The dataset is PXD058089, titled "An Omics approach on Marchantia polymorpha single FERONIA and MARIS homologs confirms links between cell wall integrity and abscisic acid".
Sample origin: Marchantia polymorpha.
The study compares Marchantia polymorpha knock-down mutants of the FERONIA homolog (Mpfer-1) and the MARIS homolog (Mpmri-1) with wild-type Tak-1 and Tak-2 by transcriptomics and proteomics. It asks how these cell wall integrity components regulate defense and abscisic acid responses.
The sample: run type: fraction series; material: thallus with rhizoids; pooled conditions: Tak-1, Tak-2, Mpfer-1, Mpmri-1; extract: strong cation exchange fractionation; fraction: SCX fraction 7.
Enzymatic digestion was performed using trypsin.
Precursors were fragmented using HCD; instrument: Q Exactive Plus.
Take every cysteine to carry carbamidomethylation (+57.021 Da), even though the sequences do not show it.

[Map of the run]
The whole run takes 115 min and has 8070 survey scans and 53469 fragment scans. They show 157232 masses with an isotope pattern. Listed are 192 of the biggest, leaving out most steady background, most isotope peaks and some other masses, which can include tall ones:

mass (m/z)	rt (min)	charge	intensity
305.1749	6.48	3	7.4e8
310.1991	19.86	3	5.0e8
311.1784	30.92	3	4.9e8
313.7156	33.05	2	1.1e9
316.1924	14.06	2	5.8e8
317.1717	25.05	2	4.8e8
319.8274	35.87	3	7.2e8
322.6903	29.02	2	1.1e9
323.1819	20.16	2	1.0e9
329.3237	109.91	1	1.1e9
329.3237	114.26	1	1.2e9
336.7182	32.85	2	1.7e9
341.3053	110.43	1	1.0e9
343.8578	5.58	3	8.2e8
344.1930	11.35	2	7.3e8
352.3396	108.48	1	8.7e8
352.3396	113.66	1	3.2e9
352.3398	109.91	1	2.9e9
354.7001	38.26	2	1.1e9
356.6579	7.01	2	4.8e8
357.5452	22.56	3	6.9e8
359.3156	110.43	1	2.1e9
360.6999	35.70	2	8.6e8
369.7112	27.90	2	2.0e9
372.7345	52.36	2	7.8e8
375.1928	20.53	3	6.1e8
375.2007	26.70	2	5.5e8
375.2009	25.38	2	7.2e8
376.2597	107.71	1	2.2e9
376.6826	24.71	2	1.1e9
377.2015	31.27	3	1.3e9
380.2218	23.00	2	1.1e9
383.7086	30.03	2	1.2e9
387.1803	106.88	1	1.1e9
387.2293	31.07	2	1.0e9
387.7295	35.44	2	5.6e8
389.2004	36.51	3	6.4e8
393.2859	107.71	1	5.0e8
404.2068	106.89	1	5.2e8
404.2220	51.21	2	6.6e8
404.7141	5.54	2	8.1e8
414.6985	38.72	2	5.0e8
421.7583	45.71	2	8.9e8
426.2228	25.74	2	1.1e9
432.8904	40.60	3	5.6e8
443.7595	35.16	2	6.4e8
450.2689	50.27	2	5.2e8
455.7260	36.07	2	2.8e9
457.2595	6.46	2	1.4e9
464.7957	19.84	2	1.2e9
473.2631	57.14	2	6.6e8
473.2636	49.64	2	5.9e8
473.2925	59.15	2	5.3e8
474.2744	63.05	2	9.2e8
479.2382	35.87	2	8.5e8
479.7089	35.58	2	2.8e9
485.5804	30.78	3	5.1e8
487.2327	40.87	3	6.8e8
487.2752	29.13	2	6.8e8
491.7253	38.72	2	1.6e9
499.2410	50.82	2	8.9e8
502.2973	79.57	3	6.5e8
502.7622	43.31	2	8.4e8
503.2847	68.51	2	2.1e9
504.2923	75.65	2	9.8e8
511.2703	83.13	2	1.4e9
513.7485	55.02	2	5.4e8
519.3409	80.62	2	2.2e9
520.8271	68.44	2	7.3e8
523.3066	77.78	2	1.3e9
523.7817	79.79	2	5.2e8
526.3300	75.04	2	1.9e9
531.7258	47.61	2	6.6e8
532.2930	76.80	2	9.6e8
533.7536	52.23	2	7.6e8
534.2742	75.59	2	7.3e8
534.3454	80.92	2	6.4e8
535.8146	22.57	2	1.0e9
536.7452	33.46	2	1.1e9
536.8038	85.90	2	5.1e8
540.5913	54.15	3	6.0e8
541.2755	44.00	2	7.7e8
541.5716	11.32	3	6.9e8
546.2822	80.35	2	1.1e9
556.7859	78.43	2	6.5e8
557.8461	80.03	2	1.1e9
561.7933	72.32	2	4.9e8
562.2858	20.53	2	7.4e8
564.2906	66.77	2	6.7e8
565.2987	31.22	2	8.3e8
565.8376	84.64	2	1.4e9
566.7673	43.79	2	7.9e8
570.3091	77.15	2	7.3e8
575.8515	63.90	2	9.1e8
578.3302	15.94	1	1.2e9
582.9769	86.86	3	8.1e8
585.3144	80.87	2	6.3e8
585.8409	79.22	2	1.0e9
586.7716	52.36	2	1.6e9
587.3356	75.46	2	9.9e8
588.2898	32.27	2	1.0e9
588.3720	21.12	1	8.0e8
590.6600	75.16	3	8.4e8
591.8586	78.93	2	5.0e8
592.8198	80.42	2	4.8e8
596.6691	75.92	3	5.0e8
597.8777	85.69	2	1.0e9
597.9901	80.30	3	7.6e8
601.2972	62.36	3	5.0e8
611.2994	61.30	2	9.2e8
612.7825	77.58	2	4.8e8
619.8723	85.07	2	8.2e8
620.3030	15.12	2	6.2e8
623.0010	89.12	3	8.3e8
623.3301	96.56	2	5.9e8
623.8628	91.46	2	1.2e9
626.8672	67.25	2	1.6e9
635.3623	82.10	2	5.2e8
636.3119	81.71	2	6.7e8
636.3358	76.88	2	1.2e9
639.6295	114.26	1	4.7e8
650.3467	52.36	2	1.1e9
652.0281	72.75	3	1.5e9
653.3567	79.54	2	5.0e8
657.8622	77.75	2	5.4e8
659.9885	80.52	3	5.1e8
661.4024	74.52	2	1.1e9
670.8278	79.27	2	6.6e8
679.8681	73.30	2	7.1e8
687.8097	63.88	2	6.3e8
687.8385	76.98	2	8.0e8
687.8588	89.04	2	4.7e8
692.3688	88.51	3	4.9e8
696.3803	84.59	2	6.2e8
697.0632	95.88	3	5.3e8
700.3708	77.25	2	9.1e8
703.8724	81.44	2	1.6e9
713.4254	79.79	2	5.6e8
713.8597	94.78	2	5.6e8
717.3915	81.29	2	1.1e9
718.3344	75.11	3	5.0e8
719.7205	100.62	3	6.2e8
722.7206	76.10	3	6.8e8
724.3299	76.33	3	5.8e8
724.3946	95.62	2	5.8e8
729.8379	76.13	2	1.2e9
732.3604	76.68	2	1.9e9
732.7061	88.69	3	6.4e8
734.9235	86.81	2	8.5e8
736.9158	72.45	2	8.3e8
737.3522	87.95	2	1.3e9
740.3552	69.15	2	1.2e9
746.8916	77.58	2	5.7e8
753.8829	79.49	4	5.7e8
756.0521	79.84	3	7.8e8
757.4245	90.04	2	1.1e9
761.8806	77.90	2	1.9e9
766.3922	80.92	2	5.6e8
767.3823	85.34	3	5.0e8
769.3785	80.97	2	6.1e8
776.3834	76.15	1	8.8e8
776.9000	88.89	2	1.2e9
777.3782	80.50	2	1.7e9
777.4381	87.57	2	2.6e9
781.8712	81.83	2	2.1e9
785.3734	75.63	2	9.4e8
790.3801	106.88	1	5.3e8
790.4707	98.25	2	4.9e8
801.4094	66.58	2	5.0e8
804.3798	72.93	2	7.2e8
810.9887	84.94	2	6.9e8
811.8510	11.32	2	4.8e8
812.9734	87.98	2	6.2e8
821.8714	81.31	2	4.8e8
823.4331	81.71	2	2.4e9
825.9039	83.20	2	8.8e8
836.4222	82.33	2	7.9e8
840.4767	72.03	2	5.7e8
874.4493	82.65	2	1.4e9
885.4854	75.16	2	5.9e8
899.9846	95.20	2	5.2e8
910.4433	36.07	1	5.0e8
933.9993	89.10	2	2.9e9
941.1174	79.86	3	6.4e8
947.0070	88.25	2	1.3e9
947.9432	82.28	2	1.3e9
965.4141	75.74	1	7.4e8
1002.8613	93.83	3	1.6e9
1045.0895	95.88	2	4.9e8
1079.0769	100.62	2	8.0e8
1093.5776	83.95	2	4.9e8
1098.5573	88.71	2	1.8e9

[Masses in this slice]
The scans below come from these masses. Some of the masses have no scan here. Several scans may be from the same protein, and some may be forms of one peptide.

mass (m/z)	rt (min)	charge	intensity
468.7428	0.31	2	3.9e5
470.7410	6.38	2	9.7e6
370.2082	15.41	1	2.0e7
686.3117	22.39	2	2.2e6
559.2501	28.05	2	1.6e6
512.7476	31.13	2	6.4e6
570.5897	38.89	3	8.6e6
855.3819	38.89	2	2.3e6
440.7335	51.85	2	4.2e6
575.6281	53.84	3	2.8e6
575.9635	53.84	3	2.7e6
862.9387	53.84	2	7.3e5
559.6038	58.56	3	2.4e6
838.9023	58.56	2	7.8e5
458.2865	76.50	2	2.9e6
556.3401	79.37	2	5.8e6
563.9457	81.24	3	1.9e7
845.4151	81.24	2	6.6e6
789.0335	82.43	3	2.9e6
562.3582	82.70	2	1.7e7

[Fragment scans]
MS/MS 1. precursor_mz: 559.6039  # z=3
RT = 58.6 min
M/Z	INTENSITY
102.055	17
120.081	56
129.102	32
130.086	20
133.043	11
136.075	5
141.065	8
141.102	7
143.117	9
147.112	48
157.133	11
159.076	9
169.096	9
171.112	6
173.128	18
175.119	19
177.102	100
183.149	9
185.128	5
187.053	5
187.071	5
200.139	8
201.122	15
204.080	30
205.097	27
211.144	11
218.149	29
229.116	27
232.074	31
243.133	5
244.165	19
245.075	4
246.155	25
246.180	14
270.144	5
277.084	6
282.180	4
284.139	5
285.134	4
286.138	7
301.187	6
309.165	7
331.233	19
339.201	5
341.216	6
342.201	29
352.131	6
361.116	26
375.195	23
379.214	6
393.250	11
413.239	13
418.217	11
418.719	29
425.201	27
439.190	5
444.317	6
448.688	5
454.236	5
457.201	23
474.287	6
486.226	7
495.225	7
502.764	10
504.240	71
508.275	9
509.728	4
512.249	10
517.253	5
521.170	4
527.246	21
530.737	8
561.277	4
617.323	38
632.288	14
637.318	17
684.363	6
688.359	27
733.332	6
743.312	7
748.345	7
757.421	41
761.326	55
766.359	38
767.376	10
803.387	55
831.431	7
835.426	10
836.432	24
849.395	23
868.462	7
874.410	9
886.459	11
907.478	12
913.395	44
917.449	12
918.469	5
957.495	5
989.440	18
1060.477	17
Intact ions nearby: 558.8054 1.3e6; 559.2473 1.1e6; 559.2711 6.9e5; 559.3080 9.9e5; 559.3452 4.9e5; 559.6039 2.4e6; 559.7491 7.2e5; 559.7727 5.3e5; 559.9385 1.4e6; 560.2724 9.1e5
Possible identities: {"KATSEDEIDALEEAR": "99%"}
From: AAA+ ATPase domain-containing protein (Mp_5g22990, A0AAF6BLB7)
Annotation:
y4 504.240
y7 803.387
b7 761.326
y5 617.323
y6 688.359
y2 246.155
y3 375.195
y1 175.119
b9 989.440
b10 1060.477
immonium E 102.055
b6 632.288
internal IDAL 413.239
b8 874.410
b2 200.139
b10++ 530.737
b9++ 495.225
y4-H2O 486.226
y5++ 309.165
b7-H2O 743.312
b3 301.187
a7 733.332
Likely interfering peptide: GFM[Oxidation]EEDFVK (2+), giving y1 147.112, b2 205.097, y2 246.180, b3 352.131, y3 393.250, y4 508.275, y5 637.318, y6 766.359, y7 913.395

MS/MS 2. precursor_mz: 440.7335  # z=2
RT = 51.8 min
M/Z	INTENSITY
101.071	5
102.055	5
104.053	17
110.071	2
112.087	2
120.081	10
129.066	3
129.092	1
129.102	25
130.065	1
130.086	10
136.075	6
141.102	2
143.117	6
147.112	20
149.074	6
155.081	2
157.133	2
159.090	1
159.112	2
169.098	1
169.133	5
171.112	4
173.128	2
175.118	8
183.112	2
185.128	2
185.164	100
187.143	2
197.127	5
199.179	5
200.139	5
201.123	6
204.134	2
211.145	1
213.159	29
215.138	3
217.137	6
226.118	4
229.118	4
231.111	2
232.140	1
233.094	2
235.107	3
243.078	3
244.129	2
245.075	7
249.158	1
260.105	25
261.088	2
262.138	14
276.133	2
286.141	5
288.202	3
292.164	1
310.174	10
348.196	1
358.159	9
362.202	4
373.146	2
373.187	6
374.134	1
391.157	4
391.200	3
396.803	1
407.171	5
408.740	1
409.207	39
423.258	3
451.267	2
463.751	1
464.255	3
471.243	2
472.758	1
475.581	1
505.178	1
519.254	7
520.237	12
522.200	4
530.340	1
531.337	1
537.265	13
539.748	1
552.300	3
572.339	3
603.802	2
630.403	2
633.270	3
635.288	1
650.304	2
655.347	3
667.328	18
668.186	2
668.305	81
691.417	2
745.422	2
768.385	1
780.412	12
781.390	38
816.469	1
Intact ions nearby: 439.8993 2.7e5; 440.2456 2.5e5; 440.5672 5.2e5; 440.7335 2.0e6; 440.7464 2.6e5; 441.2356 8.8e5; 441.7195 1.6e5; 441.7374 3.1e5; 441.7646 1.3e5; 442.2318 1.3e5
Possible identities: {"VLMQFDK": "99%"}
From: Transcription initiation factor IIA subunit 2 (AXG93_2958s1320, A0A176VIZ2)
Annotation:
a2 185.164
y5 668.305
y3 409.207
y6 781.390
b2 213.159
internal MQ 260.105
y1-H2O 129.102
y1 147.112
immonium M 104.053
y2 262.138
y4 537.265
y4-NH3 520.237
immonium F 120.081
y1-NH3 130.086
y4-H2O 519.254
internal LMQ 373.187
internal MQF 407.171
immonium Q 101.071
internal MQFD 522.200
internal QFD 391.157
y6++ 391.200
y2-H2O 244.129
internal QF 276.133

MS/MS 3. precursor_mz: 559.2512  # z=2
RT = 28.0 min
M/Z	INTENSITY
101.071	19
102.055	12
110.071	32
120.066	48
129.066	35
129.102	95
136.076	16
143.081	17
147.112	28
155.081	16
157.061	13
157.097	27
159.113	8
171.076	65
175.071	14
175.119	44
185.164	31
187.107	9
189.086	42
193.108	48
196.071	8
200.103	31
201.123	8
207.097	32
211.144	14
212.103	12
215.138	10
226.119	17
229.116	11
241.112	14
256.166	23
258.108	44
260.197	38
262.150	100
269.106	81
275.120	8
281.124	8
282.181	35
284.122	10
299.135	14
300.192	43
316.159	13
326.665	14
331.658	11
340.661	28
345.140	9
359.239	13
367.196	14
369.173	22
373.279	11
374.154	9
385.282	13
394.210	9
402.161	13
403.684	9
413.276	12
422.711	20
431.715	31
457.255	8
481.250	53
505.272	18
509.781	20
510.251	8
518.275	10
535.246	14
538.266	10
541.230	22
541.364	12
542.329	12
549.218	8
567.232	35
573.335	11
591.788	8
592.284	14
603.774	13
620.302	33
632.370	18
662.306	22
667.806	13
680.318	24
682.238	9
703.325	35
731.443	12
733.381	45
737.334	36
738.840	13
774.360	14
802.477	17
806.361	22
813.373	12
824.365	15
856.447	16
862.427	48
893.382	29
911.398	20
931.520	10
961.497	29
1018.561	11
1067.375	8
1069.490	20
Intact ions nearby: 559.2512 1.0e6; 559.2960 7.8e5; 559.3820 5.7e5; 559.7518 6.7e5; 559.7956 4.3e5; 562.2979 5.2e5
Possible identities: {"HMPNSLGSSST": "99%"}
From: Phospholipase A-2-activating protein (MARPO_0131s0025, A0A2R6W862)
Annotation:
b2 269.106
y1 120.066
y2-H2O 189.086
b7 737.334
b5 567.232
y2 207.097
immonium H 110.071
b9-H2O 893.382
b6++ 340.661
b6 680.318
b7++ 369.173
b8-H2O 806.361
b6-H2O 662.306
b9 911.398
b8 824.365
a2 241.112
internal PNS 299.135
y1-H2O 102.055
b6-H2O++ 331.658
b5++ 284.122
b8-H2O++ 403.684
internal PNS-H2O 281.124
b5-H2O 549.218
b5-H2O++ 275.120
Likely interfering peptide: GVVELDKDSR (2+), giving b2 157.097, y1 175.119, b3 256.166, y2 262.150, y4 505.272, y5 620.302, y6 733.381, y7 862.427, y8 961.497

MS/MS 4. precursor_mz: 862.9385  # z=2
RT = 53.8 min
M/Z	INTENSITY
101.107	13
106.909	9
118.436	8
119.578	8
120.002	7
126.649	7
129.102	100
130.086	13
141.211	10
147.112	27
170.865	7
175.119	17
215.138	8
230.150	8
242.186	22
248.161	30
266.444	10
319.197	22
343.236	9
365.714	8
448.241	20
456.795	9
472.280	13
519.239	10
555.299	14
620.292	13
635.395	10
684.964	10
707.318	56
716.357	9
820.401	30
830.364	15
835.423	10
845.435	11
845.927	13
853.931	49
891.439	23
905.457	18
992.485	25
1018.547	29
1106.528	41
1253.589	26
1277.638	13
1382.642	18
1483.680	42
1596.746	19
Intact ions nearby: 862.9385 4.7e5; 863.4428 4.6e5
Possible identities: {"KLTEFNTAISGDEATK": "99%"}
From: Phospholipase A-2-activating protein (MARPO_0131s0025, A0A2R6W862)
Annotation:
y1-H2O 129.102
y7 707.318
p-H2O++ 853.931
y14 1483.680
y11 1106.528
y2 248.161
y8 820.401
b9 1018.547
y1 147.112
y12 1253.589
y10 992.485
y9 891.439
b2 242.186
y3 319.197
y4 448.241
y15 1596.746
b8 905.457
y13 1382.642
b12 1277.638
y1-NH3 130.086
a1 101.107
y6 620.292
b4 472.280
b6-NH3 716.357
b3 343.236
internal LT 215.138
y2-H2O 230.150

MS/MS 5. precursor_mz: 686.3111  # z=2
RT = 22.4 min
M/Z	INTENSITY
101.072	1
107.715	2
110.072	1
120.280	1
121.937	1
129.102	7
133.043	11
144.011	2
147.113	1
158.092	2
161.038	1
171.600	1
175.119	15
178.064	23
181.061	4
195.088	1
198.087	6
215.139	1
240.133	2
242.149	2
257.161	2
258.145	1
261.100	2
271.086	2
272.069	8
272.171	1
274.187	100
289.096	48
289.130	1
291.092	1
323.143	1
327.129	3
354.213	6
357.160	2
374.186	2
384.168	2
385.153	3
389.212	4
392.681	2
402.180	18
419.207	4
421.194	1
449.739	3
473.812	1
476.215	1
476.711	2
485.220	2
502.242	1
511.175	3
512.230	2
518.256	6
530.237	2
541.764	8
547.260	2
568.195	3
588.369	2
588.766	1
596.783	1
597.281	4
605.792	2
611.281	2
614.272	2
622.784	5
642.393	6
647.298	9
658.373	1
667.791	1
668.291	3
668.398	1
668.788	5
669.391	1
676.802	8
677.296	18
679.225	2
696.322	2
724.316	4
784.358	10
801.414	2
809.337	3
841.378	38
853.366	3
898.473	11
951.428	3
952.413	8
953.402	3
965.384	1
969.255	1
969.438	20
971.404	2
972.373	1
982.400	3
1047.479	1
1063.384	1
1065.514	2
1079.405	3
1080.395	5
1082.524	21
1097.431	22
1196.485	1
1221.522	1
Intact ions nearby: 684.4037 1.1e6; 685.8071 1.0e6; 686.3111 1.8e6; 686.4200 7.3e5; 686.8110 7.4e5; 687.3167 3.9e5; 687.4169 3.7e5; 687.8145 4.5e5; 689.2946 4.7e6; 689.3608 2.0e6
Possible identities: {"CQLQGHEEDVR as its M+1 isotope": "99%"}
From: Phospholipase A-2-activating protein (MARPO_0131s0025, A0A2R6W862)
Annotation:
y2 274.187
b2 289.096
y7 841.378
b9 1097.431
y9 1082.524
y8 969.438
b3 402.180
p-NH3++ 677.296
y1 175.119
a1 133.043
y6 784.358
y5 647.298
y8-NH3 952.413
b2-NH3 272.069
y9++ 541.764
p-H2O++ 676.802
y4 518.256
b9-NH3 1080.395
y3 389.212
y10-NH3++ 597.281
b6 724.316
b7 853.366
y8-H2O 951.428
b3-NH3 385.153
internal HEED 511.175
b8 982.400
y8-NH3++ 476.711
b4 530.237
internal QL 242.149
a6 696.322
y10++ 605.792
b2-H2O 271.086
y8++ 485.220
y2-NH3 257.161
b4-H2O 512.230
a2 261.100
b3-H2O 384.168
a3 374.186
y1-NH3 158.092
y6++ 392.681
y8-H2O++ 476.215
b10 1196.485
immonium Q 101.072
b8-NH3 965.384
a4 502.242
internal QGH 323.143
y10-H2O++ 596.783
y7++ 421.194
immonium H 110.072
internal GH 195.088

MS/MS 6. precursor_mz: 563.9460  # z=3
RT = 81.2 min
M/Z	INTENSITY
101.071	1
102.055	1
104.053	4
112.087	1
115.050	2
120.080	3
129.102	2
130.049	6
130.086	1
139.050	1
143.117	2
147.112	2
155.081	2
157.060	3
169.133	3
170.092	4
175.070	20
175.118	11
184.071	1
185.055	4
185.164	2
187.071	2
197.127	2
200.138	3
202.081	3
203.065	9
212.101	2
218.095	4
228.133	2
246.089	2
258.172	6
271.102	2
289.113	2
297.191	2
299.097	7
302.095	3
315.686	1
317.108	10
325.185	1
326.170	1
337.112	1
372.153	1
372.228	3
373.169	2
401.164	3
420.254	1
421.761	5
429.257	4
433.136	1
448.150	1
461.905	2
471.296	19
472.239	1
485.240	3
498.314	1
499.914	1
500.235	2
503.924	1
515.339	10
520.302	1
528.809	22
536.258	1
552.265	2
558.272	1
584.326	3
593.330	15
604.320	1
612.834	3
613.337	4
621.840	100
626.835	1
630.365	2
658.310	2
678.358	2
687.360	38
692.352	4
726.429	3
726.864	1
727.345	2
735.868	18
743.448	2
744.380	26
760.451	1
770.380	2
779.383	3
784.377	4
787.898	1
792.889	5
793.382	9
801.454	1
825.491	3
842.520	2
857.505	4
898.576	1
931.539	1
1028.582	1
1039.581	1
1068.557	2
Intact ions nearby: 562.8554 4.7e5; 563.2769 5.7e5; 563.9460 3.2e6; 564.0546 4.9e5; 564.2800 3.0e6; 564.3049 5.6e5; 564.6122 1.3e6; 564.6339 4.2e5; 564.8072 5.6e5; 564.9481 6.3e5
Possible identities: {"DSNMGEDVVIDALRR": "99%"}
From: Phospholipase A-2-activating protein (MARPO_0131s0025, A0A2R6W862)
Annotation:
y11++ 621.840
y12++ 687.360
y13++ 744.380
y9++ 528.809
a2 175.070
y8++ 471.296
y13-NH3++ 735.868
y10++ 593.330
y1 175.118
b3 317.108
y4 515.339
b2 203.065
b3-H2O 299.097
y4++ 258.172
y7++ 421.761
y5-NH3 613.337
b2-H2O 185.055
internal NM-CO 218.095
immonium M 104.053
internal GED 302.095
y6-NH3 726.429
internal SN 202.081
y14-NH3++ 779.383
internal GEDV 401.164
y10-H2O++ 584.326
y7-NH3 825.491
y6++ 372.228
y11-H2O++ 612.834
y5 630.365
y6 743.448
a3 289.113
internal NM 246.089
internal GE 187.071
y12-H2O++ 678.358
y7 842.520
internal SN-H2O 184.071
y4-NH3 498.314
p-NH3+++ 558.272
b4 448.150
y5++ 315.686
immonium R-NH3 112.087
immonium E 102.055
internal MGED 433.136
y9-NH3 1039.581
y14++ 787.898

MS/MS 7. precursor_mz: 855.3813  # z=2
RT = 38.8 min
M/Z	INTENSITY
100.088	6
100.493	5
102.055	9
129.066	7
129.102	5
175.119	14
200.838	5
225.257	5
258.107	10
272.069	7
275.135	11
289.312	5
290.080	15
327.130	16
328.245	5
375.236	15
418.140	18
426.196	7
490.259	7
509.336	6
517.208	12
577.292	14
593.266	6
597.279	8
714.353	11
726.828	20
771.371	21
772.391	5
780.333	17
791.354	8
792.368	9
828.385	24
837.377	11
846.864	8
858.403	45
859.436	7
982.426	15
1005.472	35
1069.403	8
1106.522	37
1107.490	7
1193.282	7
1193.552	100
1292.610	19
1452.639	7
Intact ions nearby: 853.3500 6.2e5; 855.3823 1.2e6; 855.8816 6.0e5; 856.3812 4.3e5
Possible identities: {"GAECVSTFSGHSDTVR": "99%"}
From: Phospholipase A-2-activating protein (MARPO_0131s0025, A0A2R6W862)
Annotation:
y11 1193.552
y8 858.403
y10 1106.522
y9 1005.472
y7 771.371
y13++ 726.828
y12 1292.610
b4 418.140
internal EC 290.080
y3 375.236
y5 577.292
y1 175.119
b5 517.208
y6 714.353
b3 258.107
immonium E 102.055
y11++ 597.279
y14++ 791.354
p-NH3++ 846.864
internal EC-H2O 272.069
b2 129.066
y4 490.259
y13 1452.639

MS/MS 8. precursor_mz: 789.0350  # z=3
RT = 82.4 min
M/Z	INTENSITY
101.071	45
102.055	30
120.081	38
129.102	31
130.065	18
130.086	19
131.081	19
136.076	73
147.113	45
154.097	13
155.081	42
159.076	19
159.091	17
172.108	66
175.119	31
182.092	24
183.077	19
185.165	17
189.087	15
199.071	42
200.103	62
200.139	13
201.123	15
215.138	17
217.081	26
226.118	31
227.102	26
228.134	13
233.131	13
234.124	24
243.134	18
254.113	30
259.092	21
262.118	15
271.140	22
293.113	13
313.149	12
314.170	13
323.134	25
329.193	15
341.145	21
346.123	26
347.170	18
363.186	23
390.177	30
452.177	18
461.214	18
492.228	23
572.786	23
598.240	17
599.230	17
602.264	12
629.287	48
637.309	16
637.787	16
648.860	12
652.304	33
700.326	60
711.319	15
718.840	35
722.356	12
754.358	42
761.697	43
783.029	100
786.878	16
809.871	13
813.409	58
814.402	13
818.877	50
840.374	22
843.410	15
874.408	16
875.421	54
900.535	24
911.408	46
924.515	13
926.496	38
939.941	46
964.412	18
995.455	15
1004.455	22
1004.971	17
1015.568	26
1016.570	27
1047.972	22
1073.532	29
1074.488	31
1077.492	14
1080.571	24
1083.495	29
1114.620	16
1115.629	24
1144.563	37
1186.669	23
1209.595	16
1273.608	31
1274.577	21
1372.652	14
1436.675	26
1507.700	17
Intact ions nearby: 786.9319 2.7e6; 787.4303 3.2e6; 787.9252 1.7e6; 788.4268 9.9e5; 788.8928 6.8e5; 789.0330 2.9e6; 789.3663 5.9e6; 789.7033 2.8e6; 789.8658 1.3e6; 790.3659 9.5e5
Possible identities: {"QAASEELEAYEAM[Oxidation]LLAHESEK": "99%"}
From: Phospholipase A-2-activating protein (MARPO_0131s0025, A0A2R6W862)
Annotation:
p-H2O+++ 783.029
immonium Y 136.076
a2 172.108
b2 200.103
y6 700.326
y7 813.409
y15++ 875.421
y14++ 818.877
y5 629.287
b9-H2O 911.408
y16++ 939.941
a1 101.071
y1 147.113
internal SE-H2O 199.071
y13++ 754.358
y8 926.496
y10 1144.563
y12++ 718.840
y11 1273.608
y1-H2O 129.102
immonium E 102.055
b3-NH3 254.113
y9 1073.532
y19++ 1083.495
y12 1436.675
internal SE 217.081
internal SEE 346.123
b2-H2O 182.092
y10-CH4SO 1080.571
y3 363.186
y4 492.228
y10++ 572.786
b3 271.140
y18++ 1047.972
b8-H2O 840.374
y17++ 1004.455
internal EE 259.092
b4-NH3 341.145
b2-NH3 183.077
internal AS-CO 131.081
y1-NH3 130.086
internal AS 159.076
internal EL 243.134
b6-NH3 599.230
b6-H2O 598.240
y13 1507.700
internal EL-CO 215.138
y14-CH4SO++ 786.878
y11++ 637.309
y17-H2O++ 995.455
internal SE-CO 189.087
internal YE 293.113
internal LEA 314.170
y14-H2O++ 809.871
y13-CH4SO++ 722.356

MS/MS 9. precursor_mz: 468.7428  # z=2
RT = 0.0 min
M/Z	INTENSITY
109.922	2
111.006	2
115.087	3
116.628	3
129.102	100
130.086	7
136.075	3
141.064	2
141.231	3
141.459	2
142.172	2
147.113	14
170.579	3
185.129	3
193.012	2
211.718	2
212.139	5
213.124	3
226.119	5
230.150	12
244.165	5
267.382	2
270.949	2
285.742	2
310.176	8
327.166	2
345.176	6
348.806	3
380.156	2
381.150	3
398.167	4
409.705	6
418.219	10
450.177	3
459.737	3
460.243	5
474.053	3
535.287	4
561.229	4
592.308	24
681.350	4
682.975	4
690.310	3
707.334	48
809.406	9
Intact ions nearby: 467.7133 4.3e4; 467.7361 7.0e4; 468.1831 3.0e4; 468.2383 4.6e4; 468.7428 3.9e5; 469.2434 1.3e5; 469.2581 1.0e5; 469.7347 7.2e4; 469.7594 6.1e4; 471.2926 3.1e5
Possible identities: {"TKDGPQYK": "99%"}
From: Phospholipase A-2-activating protein (MARPO_0131s0025, A0A2R6W862)
Annotation:
y1-H2O 129.102
y6 707.334
y5 592.308
y1 147.113
b2 230.150
y7++ 418.219
y2 310.176
y1-NH3 130.086
b3 345.176
y7-NH3++ 409.705
internal PQ 226.119
b2-H2O 212.139
internal DGPQ 398.167
y4 535.287
p-H2O++ 459.737
immonium Y 136.075
y6-NH3 690.310
b2-NH3 213.124
b3-H2O 327.166

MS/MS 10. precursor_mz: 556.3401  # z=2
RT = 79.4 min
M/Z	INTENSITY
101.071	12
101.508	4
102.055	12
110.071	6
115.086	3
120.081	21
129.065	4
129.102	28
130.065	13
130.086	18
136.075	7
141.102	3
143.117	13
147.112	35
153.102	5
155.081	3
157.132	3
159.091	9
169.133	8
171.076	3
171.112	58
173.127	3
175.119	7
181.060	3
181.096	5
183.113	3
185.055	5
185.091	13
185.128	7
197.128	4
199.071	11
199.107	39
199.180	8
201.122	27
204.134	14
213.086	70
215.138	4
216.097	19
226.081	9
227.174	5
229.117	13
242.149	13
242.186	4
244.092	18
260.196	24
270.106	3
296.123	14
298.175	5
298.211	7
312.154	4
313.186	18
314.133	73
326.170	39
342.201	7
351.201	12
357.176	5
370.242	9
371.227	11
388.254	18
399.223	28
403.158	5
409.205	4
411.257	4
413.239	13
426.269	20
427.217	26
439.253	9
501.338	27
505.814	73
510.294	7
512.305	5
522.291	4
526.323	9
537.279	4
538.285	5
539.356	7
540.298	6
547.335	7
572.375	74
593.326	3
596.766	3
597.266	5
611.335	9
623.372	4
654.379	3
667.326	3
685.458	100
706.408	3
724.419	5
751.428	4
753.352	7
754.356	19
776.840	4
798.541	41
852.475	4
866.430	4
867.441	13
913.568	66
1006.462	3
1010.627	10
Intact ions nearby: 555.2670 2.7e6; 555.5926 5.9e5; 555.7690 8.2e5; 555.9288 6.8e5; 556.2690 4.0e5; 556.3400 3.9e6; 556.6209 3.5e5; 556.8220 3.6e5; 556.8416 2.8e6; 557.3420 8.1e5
Possible identities: {"TPDIIALQIK": "99%"}
From: AAA+ ATPase domain-containing protein (Mp_5g22990, A0AAF6BLB7)
Annotation:
y6 685.458
y5 572.375
b3 314.133
y9++ 505.814
internal PD 213.086
y8 913.568
a2 171.112
y7 798.541
internal PDI 326.170
b2 199.107
y1 147.112
y1-H2O 129.102
a4 399.223
internal DI-CO 201.122
y4 501.338
b4 427.217
y2 260.196
internal IALQ 426.269
y1-NH3 130.086
y3 388.254
internal ALQ 313.186
b3-H2O 296.123
internal DIIA 413.239
internal DI 229.117
internal PD-CO 185.091
internal LQ 242.149
immonium Q 101.071
y3-NH3 371.227
y9 1010.627
b6 611.335
y3-H2O 370.242
internal PDII 439.253
internal II-CO 199.180
internal IIA 298.211
internal PDIIA 510.294
internal IA 185.128
p-H2O++ 547.335
internal DII 342.201
b5 540.298
b2-H2O 181.096
b7 724.419
internal II 227.174
a5 512.305
b4-H2O 409.205
internal PDIIAL 623.372
b5-H2O 522.291
y2-H2O 242.186
b8 852.475
b7-H2O 706.408
internal IA-CO 157.132
b6-H2O 593.326
Likely interfering peptide: NELSEWFGK (2+), giving y2 204.134, b2 244.092, y3 351.201, b3 357.176, y4 537.279, y6 753.352

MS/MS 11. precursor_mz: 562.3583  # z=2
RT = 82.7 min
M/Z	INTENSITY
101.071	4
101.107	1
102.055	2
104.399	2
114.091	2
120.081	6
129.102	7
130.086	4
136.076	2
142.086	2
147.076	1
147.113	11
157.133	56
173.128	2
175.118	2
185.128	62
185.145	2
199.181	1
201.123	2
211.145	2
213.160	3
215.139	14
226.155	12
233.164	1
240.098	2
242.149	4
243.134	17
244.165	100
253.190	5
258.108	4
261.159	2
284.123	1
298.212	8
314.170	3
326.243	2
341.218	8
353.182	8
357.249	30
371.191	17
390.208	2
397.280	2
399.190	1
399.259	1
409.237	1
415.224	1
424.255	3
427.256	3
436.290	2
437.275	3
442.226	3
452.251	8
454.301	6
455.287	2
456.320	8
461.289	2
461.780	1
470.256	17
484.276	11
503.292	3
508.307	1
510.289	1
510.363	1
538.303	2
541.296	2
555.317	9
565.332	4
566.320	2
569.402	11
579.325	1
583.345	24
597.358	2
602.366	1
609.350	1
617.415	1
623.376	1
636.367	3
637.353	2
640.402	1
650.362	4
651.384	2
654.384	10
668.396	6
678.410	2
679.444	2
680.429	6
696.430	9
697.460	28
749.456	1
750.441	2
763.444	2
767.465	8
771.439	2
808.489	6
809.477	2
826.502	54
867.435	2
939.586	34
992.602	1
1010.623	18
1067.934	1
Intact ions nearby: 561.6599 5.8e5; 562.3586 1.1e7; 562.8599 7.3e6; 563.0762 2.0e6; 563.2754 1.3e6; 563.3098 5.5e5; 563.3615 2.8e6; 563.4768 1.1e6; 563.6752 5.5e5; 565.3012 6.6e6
Possible identities: {"LAIEQLVIPK": "99%"}
From: AAA+ ATPase domain-containing protein (Mp_5g22990, A0AAF6BLB7)
Annotation:
y2 244.165
b2 185.128
a2 157.133
y7 826.502
y8 939.586
y3 357.249
y6 697.460
y9 1010.623
internal IE 243.134
internal IEQ 371.191
internal IE-CO 215.139
y2-H2O 226.155
internal IEQL 484.276
y5 569.402
y1 147.113
b5 555.317
b7 767.465
b3 298.212
y4 456.320
internal QLV 341.218
internal IEQ-H2O 353.182
y1-H2O 129.102
internal QLVI 454.301
b6 668.396
y6-NH3 680.429
y7-H2O 808.489
internal EQ 258.108
internal QL 242.149
immonium Q 101.071
y1-NH3 130.086
internal AIE 314.170
internal LV 213.160
internal AIEQ 442.226
b4 427.256
internal EQ-H2O 240.098
immonium E 102.055
y7-NH3 809.477
internal IP 211.145
y8-H2O++ 461.289
b7-NH3 750.441
internal LVI 326.243
immonium K 101.107
b7-H2O 749.456
a6 640.402
y8-NH3++ 461.780
a4 399.259

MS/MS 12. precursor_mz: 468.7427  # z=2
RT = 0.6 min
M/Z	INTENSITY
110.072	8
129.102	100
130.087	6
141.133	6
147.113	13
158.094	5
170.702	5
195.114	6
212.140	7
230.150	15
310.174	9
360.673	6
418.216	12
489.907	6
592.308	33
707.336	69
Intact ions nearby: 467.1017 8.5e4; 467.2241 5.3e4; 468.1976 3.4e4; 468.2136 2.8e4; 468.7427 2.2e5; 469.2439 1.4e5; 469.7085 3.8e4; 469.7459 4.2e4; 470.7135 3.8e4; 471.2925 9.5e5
Same precursor as scan 9. The peaks in common include scan 9's b2, y1, y2, y5, y6 and y7++.
Possible identities: {"TKDGPQYK": "99%"}
From: Phospholipase A-2-activating protein (MARPO_0131s0025, A0A2R6W862)
Annotation:
y1-H2O 129.102
y6 707.336
y5 592.308
b2 230.150
y1 147.113
y7++ 418.216
y2 310.174
b2-H2O 212.140
y1-NH3 130.087

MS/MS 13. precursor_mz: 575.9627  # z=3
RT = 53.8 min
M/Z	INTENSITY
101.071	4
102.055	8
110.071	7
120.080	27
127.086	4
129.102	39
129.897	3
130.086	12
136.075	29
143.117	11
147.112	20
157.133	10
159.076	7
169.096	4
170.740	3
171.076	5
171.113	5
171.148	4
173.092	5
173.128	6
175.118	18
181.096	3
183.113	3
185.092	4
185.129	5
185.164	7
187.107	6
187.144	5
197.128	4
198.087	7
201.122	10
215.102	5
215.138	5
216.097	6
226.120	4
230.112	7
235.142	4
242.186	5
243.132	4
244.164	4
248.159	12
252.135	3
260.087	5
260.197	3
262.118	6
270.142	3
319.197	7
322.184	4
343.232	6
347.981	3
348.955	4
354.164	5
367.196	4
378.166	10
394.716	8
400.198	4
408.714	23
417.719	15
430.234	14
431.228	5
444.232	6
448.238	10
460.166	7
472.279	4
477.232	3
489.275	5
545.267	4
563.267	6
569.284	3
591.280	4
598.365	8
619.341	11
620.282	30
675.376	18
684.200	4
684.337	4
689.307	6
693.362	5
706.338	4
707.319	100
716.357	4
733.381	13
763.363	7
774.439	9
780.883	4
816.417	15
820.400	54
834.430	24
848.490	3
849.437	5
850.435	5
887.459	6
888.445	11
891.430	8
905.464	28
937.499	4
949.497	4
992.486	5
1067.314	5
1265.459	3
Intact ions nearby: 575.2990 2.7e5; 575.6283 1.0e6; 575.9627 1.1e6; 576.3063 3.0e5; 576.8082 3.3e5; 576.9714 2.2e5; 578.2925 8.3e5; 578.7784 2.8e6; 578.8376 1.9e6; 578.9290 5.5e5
Possible identities: {"KLTEFNTAISGDEATK as its M+1 isotope": "99%"}
From: Phospholipase A-2-activating protein (MARPO_0131s0025, A0A2R6W862)
Annotation:
y7 707.319
y8 820.400
y1-H2O 129.102
y6 620.282
b8 905.464
immonium F 120.080
b7 834.430
b7-H2O++ 408.714
y1 147.112
b7++ 417.719
b7-H2O 816.417
y4-H2O 430.234
b6 733.381
y2 248.159
y1-NH3 130.086
b8-NH3 888.445
b5 619.341
internal TEF 378.166
y4 448.238
internal IS 201.122
internal AI-CO 157.133
immonium E 102.055
y9 891.430
internal NT-H2O 198.087
y3 319.197
internal IS-CO 173.128
y7-H2O 689.307
b8-H2O 887.459
b8-H2O++ 444.232
y5 563.267
internal FN 262.118
b3 343.232
internal NT 216.097
internal TA 173.092
internal LT 215.138
internal AI 185.129
y7++ 354.164
internal SGD 260.087
y10 992.486
internal LT-CO 187.144
b2 242.186
internal LT-H2O 197.128
b15-H2O++ 780.883
b6++ 367.196
b4 472.279
b6-NH3 716.357
internal IS-H2O 183.113

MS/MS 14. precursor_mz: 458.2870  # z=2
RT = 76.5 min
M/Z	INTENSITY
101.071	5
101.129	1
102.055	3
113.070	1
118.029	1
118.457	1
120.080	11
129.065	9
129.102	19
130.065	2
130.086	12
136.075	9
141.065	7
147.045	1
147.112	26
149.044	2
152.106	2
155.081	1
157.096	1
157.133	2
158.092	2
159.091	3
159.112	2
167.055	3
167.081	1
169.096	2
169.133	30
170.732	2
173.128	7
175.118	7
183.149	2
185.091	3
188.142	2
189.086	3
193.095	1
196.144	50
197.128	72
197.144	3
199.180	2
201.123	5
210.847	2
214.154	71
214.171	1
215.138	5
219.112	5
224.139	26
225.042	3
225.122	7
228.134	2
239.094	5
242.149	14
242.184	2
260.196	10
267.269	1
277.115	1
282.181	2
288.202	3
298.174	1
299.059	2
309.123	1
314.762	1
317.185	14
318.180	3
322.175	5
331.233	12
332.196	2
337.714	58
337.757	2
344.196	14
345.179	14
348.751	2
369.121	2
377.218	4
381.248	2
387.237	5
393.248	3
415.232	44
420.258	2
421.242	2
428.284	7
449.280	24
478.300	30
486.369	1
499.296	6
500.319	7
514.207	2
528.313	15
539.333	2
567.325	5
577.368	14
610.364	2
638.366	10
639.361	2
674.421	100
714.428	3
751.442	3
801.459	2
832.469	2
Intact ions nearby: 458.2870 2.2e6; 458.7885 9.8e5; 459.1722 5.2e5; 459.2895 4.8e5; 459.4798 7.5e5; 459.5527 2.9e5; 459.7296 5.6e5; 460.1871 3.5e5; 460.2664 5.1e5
Possible identities: {"QLPVFAIK": "99%"}
From: AAA+ ATPase domain-containing protein (Mp_5g22990, A0AAF6BLB7)
Annotation:
y6 674.421
internal PV 197.128
a2 214.154
y6++ 337.714
internal PVFA 415.232
y4 478.300
internal PV-CO 169.133
y1 147.112
b2-H2O 224.139
p-H2O++ 449.280
y1-H2O 129.102
internal PVFAI 528.313
internal PVF 344.196
b2 242.149
y5 577.368
y3 331.233
y1-NH3 130.086
immonium F 120.080
b6-H2O 638.366
y2 260.196
b2-NH3 225.122
b5-H2O 567.325
a1 101.071
b3-NH3 322.175
internal FA 219.112
internal VFA 318.180
b7-H2O 751.442
b4-H2O 420.258
b4-NH3 421.242
internal FAI 332.196
y2-H2O 242.184

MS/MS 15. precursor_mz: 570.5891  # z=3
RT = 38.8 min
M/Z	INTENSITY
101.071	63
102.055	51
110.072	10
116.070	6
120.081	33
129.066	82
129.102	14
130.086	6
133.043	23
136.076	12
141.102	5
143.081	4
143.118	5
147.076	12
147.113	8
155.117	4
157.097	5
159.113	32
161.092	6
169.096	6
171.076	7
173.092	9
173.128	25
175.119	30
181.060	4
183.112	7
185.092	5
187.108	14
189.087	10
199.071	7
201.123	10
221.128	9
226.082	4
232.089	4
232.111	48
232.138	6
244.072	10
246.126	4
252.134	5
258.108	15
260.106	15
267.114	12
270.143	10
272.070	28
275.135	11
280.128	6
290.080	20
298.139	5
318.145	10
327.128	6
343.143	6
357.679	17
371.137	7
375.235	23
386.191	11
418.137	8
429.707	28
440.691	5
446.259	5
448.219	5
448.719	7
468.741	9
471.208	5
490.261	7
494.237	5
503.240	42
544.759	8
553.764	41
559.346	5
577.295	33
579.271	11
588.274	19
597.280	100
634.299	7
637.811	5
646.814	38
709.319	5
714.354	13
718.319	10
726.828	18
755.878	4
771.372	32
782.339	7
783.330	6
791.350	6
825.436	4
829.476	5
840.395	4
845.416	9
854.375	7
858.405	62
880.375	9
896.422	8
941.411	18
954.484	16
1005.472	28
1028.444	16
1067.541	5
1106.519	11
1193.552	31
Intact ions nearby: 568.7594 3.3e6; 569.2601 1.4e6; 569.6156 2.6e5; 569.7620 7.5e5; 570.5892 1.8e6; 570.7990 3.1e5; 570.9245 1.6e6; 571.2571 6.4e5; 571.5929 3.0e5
The same neutral mass as scan 7, in a different charge state and at about the same time. Shared peaks include that scan's y7, y8, y9, y10, y11, y11++, y13++ and y14++.
Possible identities: {"GAECVSTFSGHSDTVR": "99%"}
From: Phospholipase A-2-activating protein (MARPO_0131s0025, A0A2R6W862)
Annotation:
y11++ 597.280
b2 129.066
a2 101.071
y8 858.405
immonium E 102.055
internal CV-CO 232.111
y9++ 503.240
y10++ 553.764
y12++ 646.814
immonium F 120.081
y5 577.295
internal VS-CO 159.113
y7 771.372
y11 1193.552
y1 175.119
y9 1005.472
y8++ 429.707
internal EC-H2O 272.070
internal TV-CO 173.128
immonium C(cam) 133.043
y3 375.235
internal EC 290.080
y11-H2O++ 588.274
y13++ 726.828
y6++ 357.679
internal CV 260.106
b3 258.108
internal VS 187.108
y6 714.354
y10 1106.519
y7++ 386.191
internal TV 201.123
internal ST 189.087
immonium H 110.072
y13-NH3++ 718.319
y10-H2O++ 544.759
b4 418.137
y4 490.261
y14-H2O++ 782.339
internal TV-H2O 183.112
internal ST-H2O 171.076
internal VS-H2O 169.096
y14++ 791.350
internal ST-CO 161.092
y9-H2O++ 494.237
y12-H2O++ 637.811
y8-H2O 840.395

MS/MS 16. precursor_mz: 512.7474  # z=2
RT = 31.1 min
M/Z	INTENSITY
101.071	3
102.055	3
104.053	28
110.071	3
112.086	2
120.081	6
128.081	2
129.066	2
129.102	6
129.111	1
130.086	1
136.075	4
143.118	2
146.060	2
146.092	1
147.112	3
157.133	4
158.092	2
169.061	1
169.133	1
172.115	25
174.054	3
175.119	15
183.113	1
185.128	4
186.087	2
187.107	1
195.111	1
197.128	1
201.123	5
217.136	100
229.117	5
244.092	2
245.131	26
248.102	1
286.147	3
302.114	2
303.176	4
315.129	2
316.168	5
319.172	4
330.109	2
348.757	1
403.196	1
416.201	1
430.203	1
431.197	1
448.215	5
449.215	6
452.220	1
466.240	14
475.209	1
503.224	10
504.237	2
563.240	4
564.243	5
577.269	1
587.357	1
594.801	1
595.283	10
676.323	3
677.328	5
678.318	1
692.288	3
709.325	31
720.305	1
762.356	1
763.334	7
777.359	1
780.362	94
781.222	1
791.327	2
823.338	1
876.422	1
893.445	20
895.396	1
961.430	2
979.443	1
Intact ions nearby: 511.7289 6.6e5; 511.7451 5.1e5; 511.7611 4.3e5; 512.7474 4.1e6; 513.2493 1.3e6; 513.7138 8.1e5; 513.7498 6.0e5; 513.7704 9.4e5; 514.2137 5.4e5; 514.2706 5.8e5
Possible identities: {"MLANEYQR": "99%"}
From: AAA+ ATPase domain-containing protein (Mp_5g22990, A0AAF6BLB7)
Annotation:
a2 217.136
y6 780.362
y5 709.325
immonium M 104.053
b2 245.131
y7 893.445
y1 175.119
y3 466.240
y4 595.283
y6-NH3 763.334
y3-NH3 449.215
b3 316.168
internal LA 185.128
immonium Y 136.075
internal LA-CO 157.133
y2 303.176
immonium Q 101.071
y2-NH3 286.147
immonium E 102.055
y1-NH3 158.092
internal AN 186.087
internal ANE 315.129
internal NE 244.092
immonium R-NH3 112.086
p-NH3++ 504.237
y7-NH3 876.422
y6-H2O 762.356
y4-H2O 577.269

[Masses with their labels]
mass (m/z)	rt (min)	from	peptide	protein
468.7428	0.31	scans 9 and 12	TKDGPQYK	Phospholipase A-2-activating protein (A0A2R6W862)
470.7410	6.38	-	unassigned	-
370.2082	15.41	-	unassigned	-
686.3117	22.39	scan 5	CQLQGHEEDVR as its M+1 isotope	Phospholipase A-2-activating protein (A0A2R6W862)
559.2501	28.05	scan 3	HMPNSLGSSST	Phospholipase A-2-activating protein (A0A2R6W862)
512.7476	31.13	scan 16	MLANEYQR	AAA+ ATPase domain-containing protein (A0AAF6BLB7)
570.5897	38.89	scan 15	GAECVSTFSGHSDTVR	Phospholipase A-2-activating protein (A0A2R6W862)
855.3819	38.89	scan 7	GAECVSTFSGHSDTVR	Phospholipase A-2-activating protein (A0A2R6W862)
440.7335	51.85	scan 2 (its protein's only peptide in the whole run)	VLMQFDK	Transcription initiation factor IIA subunit 2 (A0A176VIZ2) (rests on one peptide)
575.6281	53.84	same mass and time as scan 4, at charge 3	KLTEFNTAISGDEATK	Phospholipase A-2-activating protein (A0A2R6W862)
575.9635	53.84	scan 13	KLTEFNTAISGDEATK as its M+1 isotope	Phospholipase A-2-activating protein (A0A2R6W862)
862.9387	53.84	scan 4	KLTEFNTAISGDEATK	Phospholipase A-2-activating protein (A0A2R6W862)
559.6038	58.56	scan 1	KATSEDEIDALEEAR	AAA+ ATPase domain-containing protein (A0AAF6BLB7)
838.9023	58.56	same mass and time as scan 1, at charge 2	KATSEDEIDALEEAR	AAA+ ATPase domain-containing protein (A0AAF6BLB7)
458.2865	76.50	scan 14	QLPVFAIK	AAA+ ATPase domain-containing protein (A0AAF6BLB7)
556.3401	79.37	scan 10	TPDIIALQIK	AAA+ ATPase domain-containing protein (A0AAF6BLB7)
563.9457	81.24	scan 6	DSNMGEDVVIDALRR	Phospholipase A-2-activating protein (A0A2R6W862)
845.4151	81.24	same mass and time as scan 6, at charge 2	DSNMGEDVVIDALRR	Phospholipase A-2-activating protein (A0A2R6W862)
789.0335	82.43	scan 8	QAASEELEAYEAM[Oxidation]LLAHESEK	Phospholipase A-2-activating protein (A0A2R6W862)
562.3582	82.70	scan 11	LAIEQLVIPK	AAA+ ATPase domain-containing protein (A0AAF6BLB7)

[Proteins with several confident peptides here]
- Scans 1, 10, 11, 14 and 16: 5 peptides of AAA+ ATPase domain-containing protein (Mp_5g22990, A0AAF6BLB7). These scans cover residues 290-297, 587-594, 643-667 and 677-686 of its 746 residues.
- Scans 3, 4, 5, 6, 7, 8, 9, 12, 13 and 15: 7 peptides of Phospholipase A-2-activating protein (MARPO_0131s0025, A0A2R6W862). These scans cover residues 2-9, 12-22, 178-193, 300-320, 513-528, 601-615 and 769-779 of its 779 residues.